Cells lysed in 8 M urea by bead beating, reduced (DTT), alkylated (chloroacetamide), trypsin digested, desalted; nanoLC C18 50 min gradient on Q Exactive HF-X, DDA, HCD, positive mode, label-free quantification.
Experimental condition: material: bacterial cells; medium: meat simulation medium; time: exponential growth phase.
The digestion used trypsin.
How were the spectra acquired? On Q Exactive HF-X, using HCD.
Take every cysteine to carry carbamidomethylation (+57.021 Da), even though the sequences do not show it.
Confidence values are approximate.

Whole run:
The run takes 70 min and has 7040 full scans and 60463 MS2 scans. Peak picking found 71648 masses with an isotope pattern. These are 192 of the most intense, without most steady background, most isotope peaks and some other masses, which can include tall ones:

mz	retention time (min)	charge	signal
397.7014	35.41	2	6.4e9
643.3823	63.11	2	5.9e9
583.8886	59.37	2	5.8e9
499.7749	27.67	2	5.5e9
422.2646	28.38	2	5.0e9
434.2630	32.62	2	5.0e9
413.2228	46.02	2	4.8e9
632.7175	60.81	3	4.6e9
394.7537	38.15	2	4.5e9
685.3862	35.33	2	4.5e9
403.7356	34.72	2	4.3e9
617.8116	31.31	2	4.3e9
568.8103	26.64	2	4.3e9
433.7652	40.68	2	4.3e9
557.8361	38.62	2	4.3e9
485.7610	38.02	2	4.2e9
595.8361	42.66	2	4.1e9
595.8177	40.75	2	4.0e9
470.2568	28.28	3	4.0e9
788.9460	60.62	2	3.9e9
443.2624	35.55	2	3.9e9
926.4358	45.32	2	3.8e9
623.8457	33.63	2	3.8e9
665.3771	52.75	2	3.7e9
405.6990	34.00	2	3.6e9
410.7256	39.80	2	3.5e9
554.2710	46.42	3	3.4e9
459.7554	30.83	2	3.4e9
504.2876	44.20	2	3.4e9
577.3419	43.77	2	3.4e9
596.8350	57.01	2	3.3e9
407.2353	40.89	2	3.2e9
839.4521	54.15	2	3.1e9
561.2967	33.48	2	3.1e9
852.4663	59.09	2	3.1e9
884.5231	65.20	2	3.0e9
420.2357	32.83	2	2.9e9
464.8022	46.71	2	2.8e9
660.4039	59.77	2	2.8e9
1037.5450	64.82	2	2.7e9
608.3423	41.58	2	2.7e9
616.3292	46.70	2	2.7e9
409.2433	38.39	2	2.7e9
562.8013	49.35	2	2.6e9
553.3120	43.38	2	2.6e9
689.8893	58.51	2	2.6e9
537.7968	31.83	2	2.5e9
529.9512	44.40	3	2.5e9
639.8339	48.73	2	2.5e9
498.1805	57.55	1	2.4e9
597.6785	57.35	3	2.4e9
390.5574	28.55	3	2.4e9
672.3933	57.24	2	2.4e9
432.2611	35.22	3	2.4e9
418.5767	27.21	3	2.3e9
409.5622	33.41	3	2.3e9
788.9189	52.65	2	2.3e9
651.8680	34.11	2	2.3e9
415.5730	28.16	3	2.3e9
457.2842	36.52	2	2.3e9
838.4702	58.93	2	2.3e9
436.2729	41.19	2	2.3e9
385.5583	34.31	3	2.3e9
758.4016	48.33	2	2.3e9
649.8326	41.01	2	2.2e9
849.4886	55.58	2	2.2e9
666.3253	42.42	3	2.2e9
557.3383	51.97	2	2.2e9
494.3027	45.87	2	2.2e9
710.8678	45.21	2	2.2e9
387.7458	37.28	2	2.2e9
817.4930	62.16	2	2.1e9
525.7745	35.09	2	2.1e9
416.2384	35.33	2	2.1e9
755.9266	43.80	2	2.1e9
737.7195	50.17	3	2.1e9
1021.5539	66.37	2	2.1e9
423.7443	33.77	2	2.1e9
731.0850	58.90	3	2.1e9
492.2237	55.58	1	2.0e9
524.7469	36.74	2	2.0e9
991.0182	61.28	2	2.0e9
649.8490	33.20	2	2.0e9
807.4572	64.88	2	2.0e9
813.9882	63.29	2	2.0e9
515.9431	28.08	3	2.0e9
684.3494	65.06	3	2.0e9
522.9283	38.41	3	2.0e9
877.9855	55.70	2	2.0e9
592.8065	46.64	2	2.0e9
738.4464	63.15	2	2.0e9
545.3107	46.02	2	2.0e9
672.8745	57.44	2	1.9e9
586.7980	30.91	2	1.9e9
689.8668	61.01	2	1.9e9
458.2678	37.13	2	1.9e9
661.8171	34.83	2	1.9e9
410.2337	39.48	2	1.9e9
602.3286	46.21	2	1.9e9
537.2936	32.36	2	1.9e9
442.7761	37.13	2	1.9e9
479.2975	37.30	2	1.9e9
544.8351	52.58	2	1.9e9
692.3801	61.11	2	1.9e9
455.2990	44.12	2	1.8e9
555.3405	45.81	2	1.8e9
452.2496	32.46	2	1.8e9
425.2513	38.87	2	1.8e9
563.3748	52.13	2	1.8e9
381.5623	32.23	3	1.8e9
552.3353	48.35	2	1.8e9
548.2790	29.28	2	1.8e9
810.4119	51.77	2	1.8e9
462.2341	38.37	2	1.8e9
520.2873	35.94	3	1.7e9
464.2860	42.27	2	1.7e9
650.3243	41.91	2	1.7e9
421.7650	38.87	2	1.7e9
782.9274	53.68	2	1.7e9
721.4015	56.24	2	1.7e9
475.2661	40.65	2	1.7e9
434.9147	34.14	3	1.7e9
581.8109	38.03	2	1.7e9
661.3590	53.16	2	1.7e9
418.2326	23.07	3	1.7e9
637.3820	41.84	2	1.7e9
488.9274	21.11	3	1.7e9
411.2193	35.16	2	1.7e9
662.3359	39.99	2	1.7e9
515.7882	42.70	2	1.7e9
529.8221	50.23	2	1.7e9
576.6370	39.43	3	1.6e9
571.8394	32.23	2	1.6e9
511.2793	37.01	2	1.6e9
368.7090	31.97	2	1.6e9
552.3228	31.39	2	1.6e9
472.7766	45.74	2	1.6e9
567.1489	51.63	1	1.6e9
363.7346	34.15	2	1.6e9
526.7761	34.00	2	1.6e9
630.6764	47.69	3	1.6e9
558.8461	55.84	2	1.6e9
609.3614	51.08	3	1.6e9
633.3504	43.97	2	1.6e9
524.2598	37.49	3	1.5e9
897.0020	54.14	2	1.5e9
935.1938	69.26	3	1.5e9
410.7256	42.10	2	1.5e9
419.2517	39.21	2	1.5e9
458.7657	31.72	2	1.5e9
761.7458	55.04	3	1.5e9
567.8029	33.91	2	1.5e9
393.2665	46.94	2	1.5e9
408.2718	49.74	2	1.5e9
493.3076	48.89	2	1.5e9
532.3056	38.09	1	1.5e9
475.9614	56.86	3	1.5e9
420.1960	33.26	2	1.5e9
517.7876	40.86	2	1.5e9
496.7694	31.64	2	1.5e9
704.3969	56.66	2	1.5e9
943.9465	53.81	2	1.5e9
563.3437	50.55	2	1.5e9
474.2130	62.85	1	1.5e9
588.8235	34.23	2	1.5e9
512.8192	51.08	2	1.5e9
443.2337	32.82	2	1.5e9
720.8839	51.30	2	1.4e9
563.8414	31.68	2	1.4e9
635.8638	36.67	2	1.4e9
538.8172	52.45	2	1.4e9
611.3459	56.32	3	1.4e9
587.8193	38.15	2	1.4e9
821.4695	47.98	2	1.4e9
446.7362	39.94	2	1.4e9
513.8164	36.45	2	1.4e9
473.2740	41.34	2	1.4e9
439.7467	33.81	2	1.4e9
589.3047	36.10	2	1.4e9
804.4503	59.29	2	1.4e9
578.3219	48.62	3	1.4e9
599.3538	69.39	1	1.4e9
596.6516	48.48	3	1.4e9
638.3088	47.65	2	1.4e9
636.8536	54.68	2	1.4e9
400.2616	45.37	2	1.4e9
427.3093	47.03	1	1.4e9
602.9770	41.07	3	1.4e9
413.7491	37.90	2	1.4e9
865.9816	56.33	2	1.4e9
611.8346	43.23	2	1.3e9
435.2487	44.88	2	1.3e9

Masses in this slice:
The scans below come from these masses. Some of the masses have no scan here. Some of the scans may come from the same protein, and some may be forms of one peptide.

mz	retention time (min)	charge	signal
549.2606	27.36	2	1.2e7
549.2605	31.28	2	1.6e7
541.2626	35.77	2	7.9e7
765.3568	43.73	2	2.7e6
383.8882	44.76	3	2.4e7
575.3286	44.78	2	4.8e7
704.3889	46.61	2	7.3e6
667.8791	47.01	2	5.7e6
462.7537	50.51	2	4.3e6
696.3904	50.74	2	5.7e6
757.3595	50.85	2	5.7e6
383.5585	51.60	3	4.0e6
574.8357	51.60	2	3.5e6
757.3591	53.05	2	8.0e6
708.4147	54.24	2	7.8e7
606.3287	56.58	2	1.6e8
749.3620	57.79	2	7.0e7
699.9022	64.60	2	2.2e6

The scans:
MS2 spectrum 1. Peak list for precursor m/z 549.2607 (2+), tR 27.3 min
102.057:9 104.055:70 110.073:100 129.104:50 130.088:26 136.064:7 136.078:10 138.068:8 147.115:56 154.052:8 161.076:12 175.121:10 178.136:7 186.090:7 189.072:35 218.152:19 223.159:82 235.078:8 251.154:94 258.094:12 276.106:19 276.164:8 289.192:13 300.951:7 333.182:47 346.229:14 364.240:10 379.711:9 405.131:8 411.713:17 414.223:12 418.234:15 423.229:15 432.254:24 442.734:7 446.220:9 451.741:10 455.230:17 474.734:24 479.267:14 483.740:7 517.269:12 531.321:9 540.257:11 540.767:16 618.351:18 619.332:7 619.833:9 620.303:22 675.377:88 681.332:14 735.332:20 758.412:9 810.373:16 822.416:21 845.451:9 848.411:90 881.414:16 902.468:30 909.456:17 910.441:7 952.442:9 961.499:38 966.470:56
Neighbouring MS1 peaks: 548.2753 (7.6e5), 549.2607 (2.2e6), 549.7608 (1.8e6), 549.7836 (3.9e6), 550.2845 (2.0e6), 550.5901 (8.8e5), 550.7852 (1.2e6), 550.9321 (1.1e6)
Peak identities: 147.115 -> y1 +K | 276.164 -> y2 +E | 333.182 -> y3 +G | 432.254 -> y4 +V | 531.321 -> y5 +V | 618.351 -> y6 +S | 675.377 -> y7 +G | 822.416 -> y8 +M(ox) | 411.713 -> y8++ | 909.456 -> y9 +S | 455.230 -> y9++ | 966.470 -> y10 +G | 483.740 -> y10++ | 189.072 -> b2 +MG | 276.106 -> b3 +S | 129.104 -> y1-H2O | 130.088 -> y1-NH3 | 758.412 -> y8-CH4SO | 379.711 -> y8-CH4SO++ | 845.451 -> y9-CH4SO | 423.229 -> y9-CH4SO++ | 446.220 -> y9-H2O++ | 902.468 -> y10-CH4SO | 451.741 -> y10-CH4SO++ | 474.734 -> y10-H2O++ | 258.094 -> b3-H2O | 405.131 -> b4-H2O | 161.076 -> a2 | 540.257 -> precursor-H2O++ | 102.057 -> imm. E | 104.055 -> imm. M
Possible peptides: {"MGSM(ox)GSVVGEK": "99%"}
From: Acetyl-coenzyme A carboxylase carboxyl transferase subunit beta (accD, A0A2X0QC85)
Another precursor seems to contribute: HLIDSDEAAK [z=2] - 218.152 -> y2 | 251.154 -> b2 | 289.192 -> y3 | 364.240 -> b3 | 418.234 -> y4 | 479.267 -> b4 | 620.303 -> y6 | 681.332 -> b6 | 735.332 -> y7 | 810.373 -> b7 | 848.411 -> y8 | 881.414 -> b8 | 961.499 -> y9

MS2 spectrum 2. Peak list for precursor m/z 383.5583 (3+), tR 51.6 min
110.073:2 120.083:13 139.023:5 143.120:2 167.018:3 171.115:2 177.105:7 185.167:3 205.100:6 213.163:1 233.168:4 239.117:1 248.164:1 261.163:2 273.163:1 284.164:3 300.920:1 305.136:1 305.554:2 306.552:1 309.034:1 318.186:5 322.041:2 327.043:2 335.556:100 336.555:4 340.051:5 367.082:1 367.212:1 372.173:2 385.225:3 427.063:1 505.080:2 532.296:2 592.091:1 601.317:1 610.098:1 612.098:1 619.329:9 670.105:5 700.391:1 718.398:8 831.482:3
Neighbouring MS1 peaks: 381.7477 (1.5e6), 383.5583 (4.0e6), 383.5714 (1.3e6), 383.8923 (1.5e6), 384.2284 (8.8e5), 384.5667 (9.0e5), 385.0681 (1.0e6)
Peak identities: 248.164 -> y2 +TK | 385.225 -> y3 +H | 532.296 -> y4 +F | 619.329 -> y5 +S | 718.398 -> y6 +V | 831.482 -> y7 +L | 171.115 -> b2 +LG | 318.186 -> b3 +F | 367.212 -> y3-H2O | 601.317 -> y5-H2O | 700.391 -> y6-H2O | 143.120 -> a2 | 372.173 -> int. SFH | 110.073 -> imm. H | 120.083 -> imm. F
Possible peptides: {"LGFLVSFHTK": "99%"}
From: Acetyl-coenzyme A carboxylase carboxyl transferase subunit beta (accD, A0A2X0QC85)

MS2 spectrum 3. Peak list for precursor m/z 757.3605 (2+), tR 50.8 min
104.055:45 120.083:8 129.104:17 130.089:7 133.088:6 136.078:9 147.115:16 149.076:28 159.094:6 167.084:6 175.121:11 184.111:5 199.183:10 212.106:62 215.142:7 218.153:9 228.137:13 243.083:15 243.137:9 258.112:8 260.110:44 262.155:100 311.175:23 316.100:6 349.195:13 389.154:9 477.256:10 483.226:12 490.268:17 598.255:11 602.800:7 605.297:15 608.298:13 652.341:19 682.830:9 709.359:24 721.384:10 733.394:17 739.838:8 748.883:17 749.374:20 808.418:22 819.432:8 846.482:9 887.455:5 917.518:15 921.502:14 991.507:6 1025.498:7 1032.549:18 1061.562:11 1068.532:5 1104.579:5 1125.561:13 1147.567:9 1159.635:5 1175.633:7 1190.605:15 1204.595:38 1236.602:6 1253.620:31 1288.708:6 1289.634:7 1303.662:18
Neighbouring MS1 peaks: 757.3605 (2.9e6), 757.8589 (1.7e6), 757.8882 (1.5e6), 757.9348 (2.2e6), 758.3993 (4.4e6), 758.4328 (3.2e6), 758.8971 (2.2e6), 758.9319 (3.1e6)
Peak identities: 147.115 -> y1 +K | 218.153 -> y2 +A | 349.195 -> y3 +M | 477.256 -> y4 +Q | 608.298 -> y5 +M | 721.384 -> y6 +L | 808.418 -> y7 +S | 921.502 -> y8 +L | 1068.532 -> y9 +M(ox) | 1125.561 -> y10 +G | 260.110 -> b2 +MQ | 389.154 -> b3 +E | 129.104 -> y1-H2O | 130.089 -> y1-NH3 | 1061.562 -> y10-CH4SO | 1190.605 -> y11-CH4SO | 1236.602 -> y11-H2O | 682.830 -> y12-H2O++ | 243.083 -> b2-NH3 | 104.055 -> imm. M
Possible peptides: {"MQEGM(ox)LSLMQMAK": "99%"}
From: a variant or close relative of Acetyl-coenzyme A carboxylase carboxyl transferase subunit beta (accD, A0A2X0QC85)

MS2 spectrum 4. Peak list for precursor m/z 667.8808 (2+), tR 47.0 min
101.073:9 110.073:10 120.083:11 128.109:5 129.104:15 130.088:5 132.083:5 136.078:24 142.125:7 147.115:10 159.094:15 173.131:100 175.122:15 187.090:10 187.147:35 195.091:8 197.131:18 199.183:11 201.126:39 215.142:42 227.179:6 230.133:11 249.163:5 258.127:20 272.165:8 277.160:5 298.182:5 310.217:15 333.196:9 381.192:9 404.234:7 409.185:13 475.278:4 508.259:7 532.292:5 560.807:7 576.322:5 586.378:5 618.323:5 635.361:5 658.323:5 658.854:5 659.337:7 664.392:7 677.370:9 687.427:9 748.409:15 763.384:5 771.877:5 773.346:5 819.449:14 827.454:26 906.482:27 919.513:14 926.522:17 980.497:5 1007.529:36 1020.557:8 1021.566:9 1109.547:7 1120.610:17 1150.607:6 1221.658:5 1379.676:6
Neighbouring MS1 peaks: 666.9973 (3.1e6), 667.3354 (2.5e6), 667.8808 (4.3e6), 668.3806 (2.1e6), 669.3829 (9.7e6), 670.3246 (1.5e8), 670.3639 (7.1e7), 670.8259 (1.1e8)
Peak identities: 147.115 -> y1 +K | 333.196 -> y2 +W | 404.234 -> y3 +A | 475.278 -> y4 +A | 576.322 -> y5 +T | 677.370 -> y6 +T | 748.409 -> y7 +A | 819.449 -> y8 +A | 906.482 -> y9 +S | 1007.529 -> y10 +T | 1120.610 -> y11 +I | 560.807 -> y11++ | 1221.658 -> y12 +T | 215.142 -> b2 +IT | 129.104 -> y1-H2O | 130.088 -> y1-NH3 | 197.131 -> b2-H2O | 310.217 -> b3-H2O | 187.147 -> a2 | 159.094 -> imm. W
Possible peptides: {"ITITSAATTAAWK": "99%"}
From: Elongation factor G (fusA, A0A1D2JVD7)

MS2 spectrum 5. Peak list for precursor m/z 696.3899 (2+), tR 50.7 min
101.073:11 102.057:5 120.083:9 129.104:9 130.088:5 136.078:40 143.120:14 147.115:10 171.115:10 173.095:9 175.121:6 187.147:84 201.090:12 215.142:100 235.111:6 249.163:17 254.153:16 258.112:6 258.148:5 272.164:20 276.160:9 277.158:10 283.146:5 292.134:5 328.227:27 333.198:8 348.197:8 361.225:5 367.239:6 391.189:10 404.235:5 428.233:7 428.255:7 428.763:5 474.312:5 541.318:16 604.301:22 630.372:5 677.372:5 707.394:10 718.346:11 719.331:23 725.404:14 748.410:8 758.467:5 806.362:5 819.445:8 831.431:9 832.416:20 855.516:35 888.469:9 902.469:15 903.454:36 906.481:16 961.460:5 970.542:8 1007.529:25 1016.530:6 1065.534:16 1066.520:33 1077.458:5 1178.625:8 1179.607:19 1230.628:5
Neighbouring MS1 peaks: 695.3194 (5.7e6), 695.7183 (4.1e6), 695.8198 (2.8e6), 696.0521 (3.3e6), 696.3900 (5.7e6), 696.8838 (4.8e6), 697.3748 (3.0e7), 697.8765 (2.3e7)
Compared with scan 4, the neutral mass is about 57.02 Da heavier. Shared peaks include scan 4's y1, y2, y3, y6, y7, y8, y9 and y10. Shifted by that mass: that scan's b2 to 272.164 (b3 here).
Peak identities: 147.115 -> y1 +K | 333.198 -> y2 +W | 404.235 -> y3 +A | 677.372 -> y6 +TTA | 748.410 -> y7 +A | 819.445 -> y8 +A | 906.481 -> y9 +S | 1007.529 -> y10 +T | 171.115 -> b2 +GI | 272.164 -> b3 +T | 129.104 -> y1-H2O | 130.088 -> y1-NH3 | 888.469 -> y9-H2O | 254.153 -> b3-H2O | 367.239 -> b4-H2O | 970.542 -> b11-H2O | 143.120 -> a2
Possible peptides: {"GITITSAATTAAWK": "99%"}
From: Elongation factor G (fusA, A0A1D2JVD7)
Another precursor seems to contribute: TLLYAINGGVDEK [z=2] - 215.142 -> b2 | 276.160 -> y2 | 328.227 -> b3 | 391.189 -> y3 | 604.301 -> y6 | 718.346 -> y7 | 831.431 -> y8 | 902.469 -> y9 | 1065.534 -> y10 | 1178.625 -> y11

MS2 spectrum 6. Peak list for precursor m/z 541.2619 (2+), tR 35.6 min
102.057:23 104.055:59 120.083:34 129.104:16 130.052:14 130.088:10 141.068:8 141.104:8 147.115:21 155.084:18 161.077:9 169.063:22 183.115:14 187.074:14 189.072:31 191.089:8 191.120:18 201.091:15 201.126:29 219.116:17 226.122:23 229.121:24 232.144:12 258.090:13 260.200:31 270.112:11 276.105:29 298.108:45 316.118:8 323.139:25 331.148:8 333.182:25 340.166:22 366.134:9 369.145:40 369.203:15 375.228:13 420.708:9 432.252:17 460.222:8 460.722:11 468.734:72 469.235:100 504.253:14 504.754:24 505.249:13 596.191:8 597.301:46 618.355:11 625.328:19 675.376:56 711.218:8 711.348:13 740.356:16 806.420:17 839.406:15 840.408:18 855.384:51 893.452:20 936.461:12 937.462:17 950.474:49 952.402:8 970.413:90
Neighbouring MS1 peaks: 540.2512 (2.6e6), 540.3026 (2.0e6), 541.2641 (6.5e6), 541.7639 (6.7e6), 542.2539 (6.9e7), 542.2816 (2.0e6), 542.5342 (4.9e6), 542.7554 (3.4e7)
Relative to scan 1, this peptide measures about 16.00 Da lighter. The peaks in common include scan 1's b2, b3, y1, y3, y4, y6 and y7. Moved by the same mass: scan 1's y8 to 806.420, y9 to 893.452, y10 to 950.474.
Peak identities: 147.115 -> y1 +K | 333.182 -> y3 +GE | 432.252 -> y4 +V | 618.355 -> y6 +SV | 675.376 -> y7 +G | 806.420 -> y8 +M | 893.452 -> y9 +S | 950.474 -> y10 +G | 189.072 -> b2 +MG | 276.105 -> b3 +S | 129.104 -> y1-H2O | 130.088 -> y1-NH3 | 161.077 -> a2 | 102.057 -> imm. E | 104.055 -> imm. M
Possible peptides: {"MGSMGSVVGEK": "99%"}
From: Acetyl-coenzyme A carboxylase carboxyl transferase subunit beta (accD, A0A2X0QC85)
Another precursor seems to contribute: IDDDSYDLK [z=2] - 229.121 -> b2 | 260.200 -> y2 | 375.228 -> y3 | 625.328 -> y5 | 740.356 -> y6 | 855.384 -> y7 | 970.413 -> y8

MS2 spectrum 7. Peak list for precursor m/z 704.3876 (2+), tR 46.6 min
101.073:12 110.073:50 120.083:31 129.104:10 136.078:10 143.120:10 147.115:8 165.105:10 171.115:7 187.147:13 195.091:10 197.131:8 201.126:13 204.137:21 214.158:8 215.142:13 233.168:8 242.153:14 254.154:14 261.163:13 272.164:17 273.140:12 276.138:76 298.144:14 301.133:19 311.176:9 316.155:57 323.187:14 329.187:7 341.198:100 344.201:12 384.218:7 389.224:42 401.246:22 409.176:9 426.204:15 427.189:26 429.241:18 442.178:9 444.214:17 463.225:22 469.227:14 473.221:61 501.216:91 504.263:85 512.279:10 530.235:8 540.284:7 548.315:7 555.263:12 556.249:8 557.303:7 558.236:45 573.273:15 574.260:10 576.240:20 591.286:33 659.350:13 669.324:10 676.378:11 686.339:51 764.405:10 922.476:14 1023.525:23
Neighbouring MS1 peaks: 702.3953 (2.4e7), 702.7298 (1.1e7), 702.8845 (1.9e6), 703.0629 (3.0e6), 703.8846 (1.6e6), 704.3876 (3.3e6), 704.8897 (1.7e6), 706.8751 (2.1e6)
Peak identities: 147.115 -> y1 +K | 764.405 -> y7 | 922.476 -> y9 +SA | 1023.525 -> y10 +T | 171.115 -> b2 +GI | 272.164 -> b3 +T | 129.104 -> y1-H2O | 254.154 -> b3-H2O | 143.120 -> a2
Possible peptides: {"GITITSAATTAAW(ox)K": "35%"}
From: Elongation factor G (fusA, A0A1D2JVD7), if the peptide is right

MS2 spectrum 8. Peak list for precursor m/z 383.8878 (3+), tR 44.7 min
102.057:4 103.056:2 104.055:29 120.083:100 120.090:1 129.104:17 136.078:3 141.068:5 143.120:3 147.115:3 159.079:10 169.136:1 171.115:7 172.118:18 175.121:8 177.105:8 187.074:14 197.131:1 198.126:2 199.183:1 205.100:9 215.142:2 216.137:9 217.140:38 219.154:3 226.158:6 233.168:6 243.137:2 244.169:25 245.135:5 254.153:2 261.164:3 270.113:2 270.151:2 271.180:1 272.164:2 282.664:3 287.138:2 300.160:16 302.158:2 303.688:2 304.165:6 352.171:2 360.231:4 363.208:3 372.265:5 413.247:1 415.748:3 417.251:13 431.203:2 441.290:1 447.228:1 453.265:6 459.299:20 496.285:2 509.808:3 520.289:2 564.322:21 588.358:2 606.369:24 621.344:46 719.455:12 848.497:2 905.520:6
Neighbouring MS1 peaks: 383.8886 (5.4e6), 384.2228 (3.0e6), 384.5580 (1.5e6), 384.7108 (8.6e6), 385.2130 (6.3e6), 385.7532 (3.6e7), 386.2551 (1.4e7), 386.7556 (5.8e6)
Peak identities: 147.115 -> y1 +K | 244.169 -> y2 +P | 372.265 -> y3 +K | 459.299 -> y4 +S | 606.369 -> y5 +F | 303.688 -> y5++ | 719.455 -> y6 +L | 360.231 -> y6++ | 848.497 -> y7 +E | 905.520 -> y8 +G | 453.265 -> y8++ | 509.808 -> y9++ +L | 245.135 -> b2 +ML | 302.158 -> b3 +G | 431.203 -> b4 +E | 129.104 -> y1-H2O | 226.158 -> y2-H2O | 441.290 -> y4-H2O | 588.358 -> y5-H2O | 415.748 -> y7-H2O++ | 217.140 -> a2 | 143.120 -> int. LG-CO | 159.079 -> int. GE-CO | 171.115 -> int. LG | 187.074 -> int. GE | 198.126 -> int. SK-H2O | 215.142 -> int. EL-CO | 216.137 -> int. SK | 233.168 -> int. LF-CO | 243.137 -> int. EL | 261.164 -> int. LF | 300.160 -> int. LGE | 363.208 -> int. FSK | 413.247 -> int. LGEL | 447.228 -> int. GELF | 102.057 -> imm. E | 104.055 -> imm. M | 120.083 -> imm. F
Possible peptides: {"MLGELFSKPK": "99%"}
From: Acetyl-coenzyme A carboxylase carboxyl transferase subunit beta (accD, A0A2X0QC85)

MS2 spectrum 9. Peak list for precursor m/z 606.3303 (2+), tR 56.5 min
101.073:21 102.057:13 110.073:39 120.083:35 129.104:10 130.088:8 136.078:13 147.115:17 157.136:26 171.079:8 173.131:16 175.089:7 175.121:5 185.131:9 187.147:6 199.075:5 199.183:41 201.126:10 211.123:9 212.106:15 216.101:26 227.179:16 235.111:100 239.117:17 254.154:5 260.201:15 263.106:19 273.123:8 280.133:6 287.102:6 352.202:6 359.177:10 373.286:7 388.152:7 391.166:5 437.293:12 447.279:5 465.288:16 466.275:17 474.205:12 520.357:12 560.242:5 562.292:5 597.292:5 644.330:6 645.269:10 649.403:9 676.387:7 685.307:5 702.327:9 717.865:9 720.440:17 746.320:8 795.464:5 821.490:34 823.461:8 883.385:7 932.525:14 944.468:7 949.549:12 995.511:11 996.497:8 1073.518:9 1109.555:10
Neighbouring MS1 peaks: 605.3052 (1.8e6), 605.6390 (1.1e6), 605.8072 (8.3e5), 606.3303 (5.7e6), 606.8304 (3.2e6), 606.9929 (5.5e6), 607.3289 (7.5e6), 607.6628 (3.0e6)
Peak identities: 147.115 -> y1 +K | 260.201 -> y2 +L | 373.286 -> y3 +L | 520.357 -> y4 +F | 649.403 -> y5 +E | 720.440 -> y6 +A | 821.490 -> y7 +T | 949.549 -> y8 +Q | 263.106 -> b2 +DF | 391.166 -> b3 +Q | 129.104 -> y1-H2O | 130.088 -> y1-NH3 | 932.525 -> y8-NH3 | 466.275 -> y8-H2O++ | 474.205 -> b4-H2O | 235.111 -> a2 | 101.073 -> imm. Q | 102.057 -> imm. E | 120.083 -> imm. F
Possible peptides: {"DFQTAEFLLK": "99%"}
From: Acetyl-coenzyme A carboxylase carboxyl transferase subunit beta (accD, A0A2X0QC85)

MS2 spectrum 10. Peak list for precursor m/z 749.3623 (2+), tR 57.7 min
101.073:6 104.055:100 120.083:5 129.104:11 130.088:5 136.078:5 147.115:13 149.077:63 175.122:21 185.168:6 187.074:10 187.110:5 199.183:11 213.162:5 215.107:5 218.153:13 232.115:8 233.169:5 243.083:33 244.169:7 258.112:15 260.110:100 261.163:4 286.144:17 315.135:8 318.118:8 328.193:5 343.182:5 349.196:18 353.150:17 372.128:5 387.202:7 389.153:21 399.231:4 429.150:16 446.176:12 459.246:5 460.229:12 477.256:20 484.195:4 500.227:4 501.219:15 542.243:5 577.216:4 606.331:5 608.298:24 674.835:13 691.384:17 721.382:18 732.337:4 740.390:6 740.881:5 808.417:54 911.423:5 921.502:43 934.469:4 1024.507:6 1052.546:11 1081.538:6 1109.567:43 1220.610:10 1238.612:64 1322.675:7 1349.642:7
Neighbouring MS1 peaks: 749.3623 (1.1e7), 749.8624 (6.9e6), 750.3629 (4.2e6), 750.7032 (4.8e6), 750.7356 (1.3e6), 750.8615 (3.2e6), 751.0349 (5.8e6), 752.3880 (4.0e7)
Against scan 3, the neutral mass is about 16.00 Da lighter. Shared peaks include that scan's y1, y2, y3, y4, y5, y6, y7 and y8. Moved by the same mass: scan 3's y9 to 1052.546, y10 to 1109.567.
Peak identities: 147.115 -> y1 +K | 218.153 -> y2 +A | 349.196 -> y3 +M | 477.256 -> y4 +Q | 608.298 -> y5 +M | 721.382 -> y6 +L | 808.417 -> y7 +S | 921.502 -> y8 +L | 1052.546 -> y9 +M | 1109.567 -> y10 +G | 1238.612 -> y11 +E | 260.110 -> b2 +MQ | 389.153 -> b3 +E | 446.176 -> b4 +G | 577.216 -> b5 +M | 129.104 -> y1-H2O | 130.088 -> y1-NH3 | 459.246 -> y4-H2O | 460.229 -> y4-NH3 | 1220.610 -> y11-H2O | 1349.642 -> y12-NH3 | 674.835 -> y12-H2O++ | 243.083 -> b2-NH3 | 372.128 -> b3-NH3 | 429.150 -> b4-NH3 | 232.115 -> a2 | 187.074 -> int. EG | 258.112 -> int. QE | 315.135 -> int. QEG | 318.118 -> int. EGM | 101.073 -> imm. Q | 104.055 -> imm. M
Possible peptides: {"MQEGMLSLMQMAK": "99%"}
From: a variant or close relative of Acetyl-coenzyme A carboxylase carboxyl transferase subunit beta (accD, A0A2X0QC85)

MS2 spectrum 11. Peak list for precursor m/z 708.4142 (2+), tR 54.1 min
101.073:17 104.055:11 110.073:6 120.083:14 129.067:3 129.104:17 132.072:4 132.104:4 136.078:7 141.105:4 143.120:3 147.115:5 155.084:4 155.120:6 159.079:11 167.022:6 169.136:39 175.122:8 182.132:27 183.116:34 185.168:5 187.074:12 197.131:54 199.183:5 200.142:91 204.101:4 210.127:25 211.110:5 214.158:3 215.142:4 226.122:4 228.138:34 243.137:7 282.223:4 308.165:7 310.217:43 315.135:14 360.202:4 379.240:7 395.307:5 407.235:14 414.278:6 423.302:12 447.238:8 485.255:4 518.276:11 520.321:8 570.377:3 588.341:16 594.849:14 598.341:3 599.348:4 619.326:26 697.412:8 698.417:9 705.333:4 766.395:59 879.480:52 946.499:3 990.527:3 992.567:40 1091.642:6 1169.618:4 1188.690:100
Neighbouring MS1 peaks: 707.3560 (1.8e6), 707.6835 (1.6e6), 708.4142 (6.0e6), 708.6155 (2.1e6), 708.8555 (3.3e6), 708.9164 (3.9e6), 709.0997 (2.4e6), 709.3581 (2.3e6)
Peak identities: 175.122 -> y1 +R | 360.202 -> y4 +GGA | 447.238 -> y5 +S | 518.276 -> y6 +A | 619.326 -> y7 +T | 766.395 -> y8 +F | 879.480 -> y9 +I | 992.567 -> y10 +I | 1091.642 -> y11 +V | 1188.690 -> y12 +P | 594.849 -> y12++ | 228.138 -> b2 +QV | 210.127 -> b2-H2O | 211.110 -> b2-NH3 | 308.165 -> b3-NH3 | 407.235 -> b4-NH3 | 520.321 -> b5-NH3 | 101.073 -> a1 | 200.142 -> a2 | 129.067 -> int. GA | 159.079 -> int. AS | 169.136 -> int. VP-CO | 197.131 -> int. VP | 310.217 -> int. PVI | 423.302 -> int. PVII | 570.377 -> int. PVIIF | 120.083 -> imm. F
Possible peptides: {"QVPVIIFTASGGAR": "99%"}
From: a variant or close relative of Acetyl-coenzyme A carboxylase carboxyl transferase subunit beta (accD, A0A2X0QC85)

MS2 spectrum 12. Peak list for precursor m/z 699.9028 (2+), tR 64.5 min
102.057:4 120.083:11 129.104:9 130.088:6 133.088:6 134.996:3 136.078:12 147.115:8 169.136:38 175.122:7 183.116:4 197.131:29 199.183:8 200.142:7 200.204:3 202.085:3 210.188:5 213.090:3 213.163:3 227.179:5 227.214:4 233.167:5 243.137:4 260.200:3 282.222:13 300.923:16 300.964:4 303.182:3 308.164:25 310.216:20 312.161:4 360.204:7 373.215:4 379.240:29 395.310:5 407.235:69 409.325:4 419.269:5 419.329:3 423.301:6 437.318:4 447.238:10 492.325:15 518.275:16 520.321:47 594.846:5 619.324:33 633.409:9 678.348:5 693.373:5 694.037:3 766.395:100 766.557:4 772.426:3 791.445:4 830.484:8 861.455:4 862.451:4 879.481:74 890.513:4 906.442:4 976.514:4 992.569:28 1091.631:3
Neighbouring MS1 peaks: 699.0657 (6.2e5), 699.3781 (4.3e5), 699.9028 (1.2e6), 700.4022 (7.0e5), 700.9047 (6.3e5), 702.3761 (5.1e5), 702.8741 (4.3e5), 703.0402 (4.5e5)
Relative to scan 11, the neutral mass is about 17.02 Da lighter. Recurring here: that scan's y5, y6, y7, y8, y9, y10, y11 and y12++.
Peak identities: 175.122 -> y1 +R | 303.182 -> y3 +GA | 360.204 -> y4 +G | 447.238 -> y5 +S | 518.275 -> y6 +A | 619.324 -> y7 +T | 766.395 -> y8 +F | 879.481 -> y9 +I | 992.569 -> y10 +I | 1091.631 -> y11 +V | 594.846 -> y12++ +P | 308.164 -> b3 +(pyro)-QVP | 407.235 -> b4 +V | 520.321 -> b5 +I | 633.409 -> b6 +I | 862.451 -> y9-NH3 | 183.116 -> a2 | 379.240 -> a4 | 492.325 -> a5 | 169.136 -> int. VP-CO | 197.131 -> int. VP | 199.183 -> int. II-CO | 202.085 -> int. SGG | 213.163 -> int. VI | 227.179 -> int. II | 310.216 -> int. PVI | 423.301 -> int. PVII | 120.083 -> imm. F
Possible peptides: {"(pyro)-QVPVIIFTASGGAR": "99%"}
From: a variant or close relative of Acetyl-coenzyme A carboxylase carboxyl transferase subunit beta (accD, A0A2X0QC85)

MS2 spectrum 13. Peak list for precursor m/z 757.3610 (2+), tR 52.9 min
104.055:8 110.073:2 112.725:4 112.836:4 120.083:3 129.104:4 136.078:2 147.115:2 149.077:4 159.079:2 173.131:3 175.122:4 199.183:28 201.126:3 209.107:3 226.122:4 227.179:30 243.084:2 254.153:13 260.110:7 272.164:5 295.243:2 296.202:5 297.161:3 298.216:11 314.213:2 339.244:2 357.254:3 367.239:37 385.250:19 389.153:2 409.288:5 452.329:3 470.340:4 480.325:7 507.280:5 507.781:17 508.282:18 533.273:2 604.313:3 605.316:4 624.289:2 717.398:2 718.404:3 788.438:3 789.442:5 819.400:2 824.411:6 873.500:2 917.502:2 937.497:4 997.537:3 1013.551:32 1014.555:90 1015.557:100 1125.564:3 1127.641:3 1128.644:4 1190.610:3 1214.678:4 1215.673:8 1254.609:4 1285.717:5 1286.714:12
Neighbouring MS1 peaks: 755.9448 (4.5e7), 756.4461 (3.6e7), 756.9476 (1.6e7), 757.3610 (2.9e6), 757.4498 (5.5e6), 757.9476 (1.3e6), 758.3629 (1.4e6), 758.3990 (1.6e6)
Peak identities: 147.115 -> y1 +K | 624.289 -> y5 | 824.411 -> y7 +SL | 937.497 -> y8 +L | 1125.564 -> y10 +GM | 1254.609 -> y11 +E | 260.110 -> b2 +MQ | 389.153 -> b3 +E | 129.104 -> y1-H2O | 201.126 -> y2-NH3 | 873.500 -> y8-CH4SO | 1190.610 -> y11-CH4SO | 243.084 -> b2-NH3 | 104.055 -> imm. M
Possible peptides: {"MQEGMLSLM(ox)QMAK": "50%", "MQEGMLSLMQM(ox)AK": "40%"}
The doubt is over which residue is modified.
From: a variant or close relative of Acetyl-coenzyme A carboxylase carboxyl transferase subunit beta (accD, A0A2X0QC85)
Another precursor seems to contribute: LIASIPQALAQTER [z=2] - 175.122 -> y1 | 227.179 -> b2 | 298.216 -> b3 | 385.250 -> b4 | 533.273 -> y4 | 604.313 -> y5 | 717.398 -> y6 | 788.438 -> y7 | 1013.551 -> y9

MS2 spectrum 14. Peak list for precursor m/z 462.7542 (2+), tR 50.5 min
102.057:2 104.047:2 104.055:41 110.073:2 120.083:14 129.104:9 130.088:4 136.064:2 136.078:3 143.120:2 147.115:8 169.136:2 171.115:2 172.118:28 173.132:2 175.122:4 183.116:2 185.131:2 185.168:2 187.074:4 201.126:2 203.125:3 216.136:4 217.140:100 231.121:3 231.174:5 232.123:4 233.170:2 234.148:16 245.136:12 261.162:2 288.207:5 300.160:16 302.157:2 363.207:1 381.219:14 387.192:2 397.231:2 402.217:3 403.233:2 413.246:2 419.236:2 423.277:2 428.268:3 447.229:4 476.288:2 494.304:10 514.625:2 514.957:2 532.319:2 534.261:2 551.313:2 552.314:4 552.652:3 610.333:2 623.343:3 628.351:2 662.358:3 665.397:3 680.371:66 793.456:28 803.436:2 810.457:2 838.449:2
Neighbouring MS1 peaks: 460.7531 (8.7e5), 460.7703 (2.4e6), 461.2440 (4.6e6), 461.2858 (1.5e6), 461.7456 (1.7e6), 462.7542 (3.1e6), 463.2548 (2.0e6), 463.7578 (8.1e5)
Relative to scan 8, this peptide measures about 225.15 Da lighter. Shared peaks include that scan's b2, b3 and y1. Shifted by that mass: that scan's y4 to 234.148 (y2 here), y5 to 381.219 (y3 here), y6 to 494.304 (y4 here), y7 to 623.343 (y5 here), y8 to 680.371 (y6 here).
Peak identities: 147.115 -> y1 +K | 234.148 -> y2 +S | 381.219 -> y3 +F | 494.304 -> y4 +L | 623.343 -> y5 +E | 680.371 -> y6 +G | 793.456 -> y7 +L | 397.231 -> y7++ | 245.136 -> b2 +ML | 302.157 -> b3 +G | 129.104 -> y1-H2O | 130.088 -> y1-NH3 | 216.136 -> y2-H2O | 363.207 -> y3-H2O | 476.288 -> y4-H2O | 662.358 -> y6-H2O | 217.140 -> a2 | 143.120 -> int. LG-CO | 171.115 -> int. LG | 187.074 -> int. GE | 233.170 -> int. LF-CO | 261.162 -> int. LF | 300.160 -> int. LGE | 413.246 -> int. LGEL | 447.229 -> int. GELF | 102.057 -> imm. E | 104.055 -> imm. M | 120.083 -> imm. F
Possible peptides: {"MLGELFSK": "99%"}
From: Acetyl-coenzyme A carboxylase carboxyl transferase subunit beta (accD, A0A2X0QC85)

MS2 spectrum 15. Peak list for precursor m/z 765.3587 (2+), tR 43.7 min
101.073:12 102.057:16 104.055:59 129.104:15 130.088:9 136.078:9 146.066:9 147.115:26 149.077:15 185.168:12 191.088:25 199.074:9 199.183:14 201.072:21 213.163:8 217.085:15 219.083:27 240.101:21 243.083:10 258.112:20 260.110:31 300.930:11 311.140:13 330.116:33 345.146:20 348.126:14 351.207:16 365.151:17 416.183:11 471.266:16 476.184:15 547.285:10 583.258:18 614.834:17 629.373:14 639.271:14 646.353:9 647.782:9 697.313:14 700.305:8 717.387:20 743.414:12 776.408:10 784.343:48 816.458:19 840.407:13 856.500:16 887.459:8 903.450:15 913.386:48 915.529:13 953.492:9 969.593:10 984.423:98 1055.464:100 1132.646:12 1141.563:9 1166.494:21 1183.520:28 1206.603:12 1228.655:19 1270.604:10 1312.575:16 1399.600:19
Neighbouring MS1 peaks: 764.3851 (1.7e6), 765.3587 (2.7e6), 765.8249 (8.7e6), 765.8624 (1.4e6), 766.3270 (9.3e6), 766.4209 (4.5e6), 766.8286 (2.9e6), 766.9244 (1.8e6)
Against scan 3, this peptide measures about 16.00 Da heavier. Shared peaks include scan 3's b2 and y1. Shifted by that mass: scan 3's y10 to 1141.563.
Peak identities: 147.115 -> y1 +K | 840.407 -> y7 | 953.492 -> y8 +L | 1141.563 -> y10 +GM | 1270.604 -> y11 +E | 260.110 -> b2 +MQ | 129.104 -> y1-H2O | 130.088 -> y1-NH3 | 776.408 -> y7-CH4SO | 1206.603 -> y11-CH4SO | 243.083 -> b2-NH3 | 101.073 -> imm. Q | 102.057 -> imm. E | 104.055 -> imm. M
Possible peptides: {"MQEGMLSLM(ox)QM(ox)AK": "90%"}
From: a variant or close relative of Acetyl-coenzyme A carboxylase carboxyl transferase subunit beta (accD, A0A2X0QC85)
Another precursor seems to contribute: VSNPSEVVAVGDEVK [z=2] - 646.353 -> y6 | 717.387 -> y7 | 816.458 -> y8 | 915.529 -> y9 | 1228.655 -> y12

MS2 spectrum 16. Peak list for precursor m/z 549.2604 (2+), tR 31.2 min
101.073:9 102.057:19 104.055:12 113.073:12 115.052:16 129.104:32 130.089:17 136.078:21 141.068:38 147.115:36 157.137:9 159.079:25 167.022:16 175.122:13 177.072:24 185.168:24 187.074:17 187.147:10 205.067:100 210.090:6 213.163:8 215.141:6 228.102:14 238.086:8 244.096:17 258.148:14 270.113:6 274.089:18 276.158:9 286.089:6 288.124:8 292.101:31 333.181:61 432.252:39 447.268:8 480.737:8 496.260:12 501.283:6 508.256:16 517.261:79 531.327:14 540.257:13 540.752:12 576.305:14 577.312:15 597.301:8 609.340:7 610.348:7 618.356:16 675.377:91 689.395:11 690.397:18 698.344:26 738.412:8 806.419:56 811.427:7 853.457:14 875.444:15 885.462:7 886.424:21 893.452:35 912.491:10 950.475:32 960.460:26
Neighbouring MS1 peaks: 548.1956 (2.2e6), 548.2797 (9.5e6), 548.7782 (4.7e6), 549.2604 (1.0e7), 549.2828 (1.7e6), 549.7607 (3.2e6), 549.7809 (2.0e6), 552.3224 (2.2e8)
Same precursor as scan 1, but 4 min later. A modification may sit on another residue here, which would move the fragments between the two sites. Recurring here: that scan's y1, y2, y3, y4, y5, y6 and y7.
Peak identities: 147.115 -> y1 +K | 276.158 -> y2 +E | 333.181 -> y3 +G | 432.252 -> y4 +V | 531.327 -> y5 +V | 618.356 -> y6 +S | 675.377 -> y7 +G | 806.419 -> y8 +M | 893.452 -> y9 +S | 950.475 -> y10 +G | 205.067 -> b2 +M(ox)G | 292.101 -> b3 +S | 129.104 -> y1-H2O | 130.089 -> y1-NH3 | 258.148 -> y2-H2O | 875.444 -> y9-H2O | 141.068 -> b2-CH4SO | 228.102 -> b3-CH4SO | 274.089 -> b3-H2O | 177.072 -> a2 | 517.261 -> precursor-CH4SO++ | 540.257 -> precursor-H2O++ | 540.752 -> precursor-NH3++ | 159.079 -> int. GE-CO | 187.074 -> int. GE | 102.057 -> imm. E | 104.055 -> imm. M
Possible peptides: {"M(ox)GSMGSVVGEK": "99%"}
From: Acetyl-coenzyme A carboxylase carboxyl transferase subunit beta (accD, A0A2X0QC85)

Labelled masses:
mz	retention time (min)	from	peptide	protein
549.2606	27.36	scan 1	MGSM(ox)GSVVGEK	accD
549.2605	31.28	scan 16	M(ox)GSMGSVVGEK	accD
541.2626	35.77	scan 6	MGSMGSVVGEK	accD
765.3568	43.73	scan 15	MQEGMLSLM(ox)QM(ox)AK	a variant or close relative of accD
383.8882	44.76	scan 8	MLGELFSKPK	accD
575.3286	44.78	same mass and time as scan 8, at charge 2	MLGELFSKPK	accD
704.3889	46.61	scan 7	GITITSAATTAAW(ox)K (only a guess)	fusA, if the peptide is right
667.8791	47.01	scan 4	ITITSAATTAAWK	fusA
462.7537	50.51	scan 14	MLGELFSK	accD
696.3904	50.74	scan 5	GITITSAATTAAWK	fusA
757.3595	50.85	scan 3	MQEGM(ox)LSLMQMAK	a variant or close relative of accD
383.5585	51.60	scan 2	LGFLVSFHTK	accD
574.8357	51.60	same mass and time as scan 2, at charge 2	LGFLVSFHTK	accD
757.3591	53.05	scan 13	MQEGMLSLM(ox)QMAK (site uncertain)	a variant or close relative of accD
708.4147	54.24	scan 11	QVPVIIFTASGGAR	a variant or close relative of accD
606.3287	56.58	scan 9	DFQTAEFLLK	accD
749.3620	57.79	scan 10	MQEGMLSLMQMAK	a variant or close relative of accD
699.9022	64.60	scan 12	(pyro)-QVPVIIFTASGGAR	a variant or close relative of accD

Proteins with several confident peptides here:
- Scans 1, 2, 3, 6, 8, 9, 10, 11, 12, 13, 14, 15 and 16: 7 peptides of Acetyl-coenzyme A carboxylase carboxyl transferase subunit beta (accD, A0A2X0QC85) or of its close relatives.
- Scans 4 and 5: 2 peptides of Elongation factor G (fusA, A0A1D2JVD7). These scans cover residues 60-73 of its 691 residues. Scan 7 may belong here too.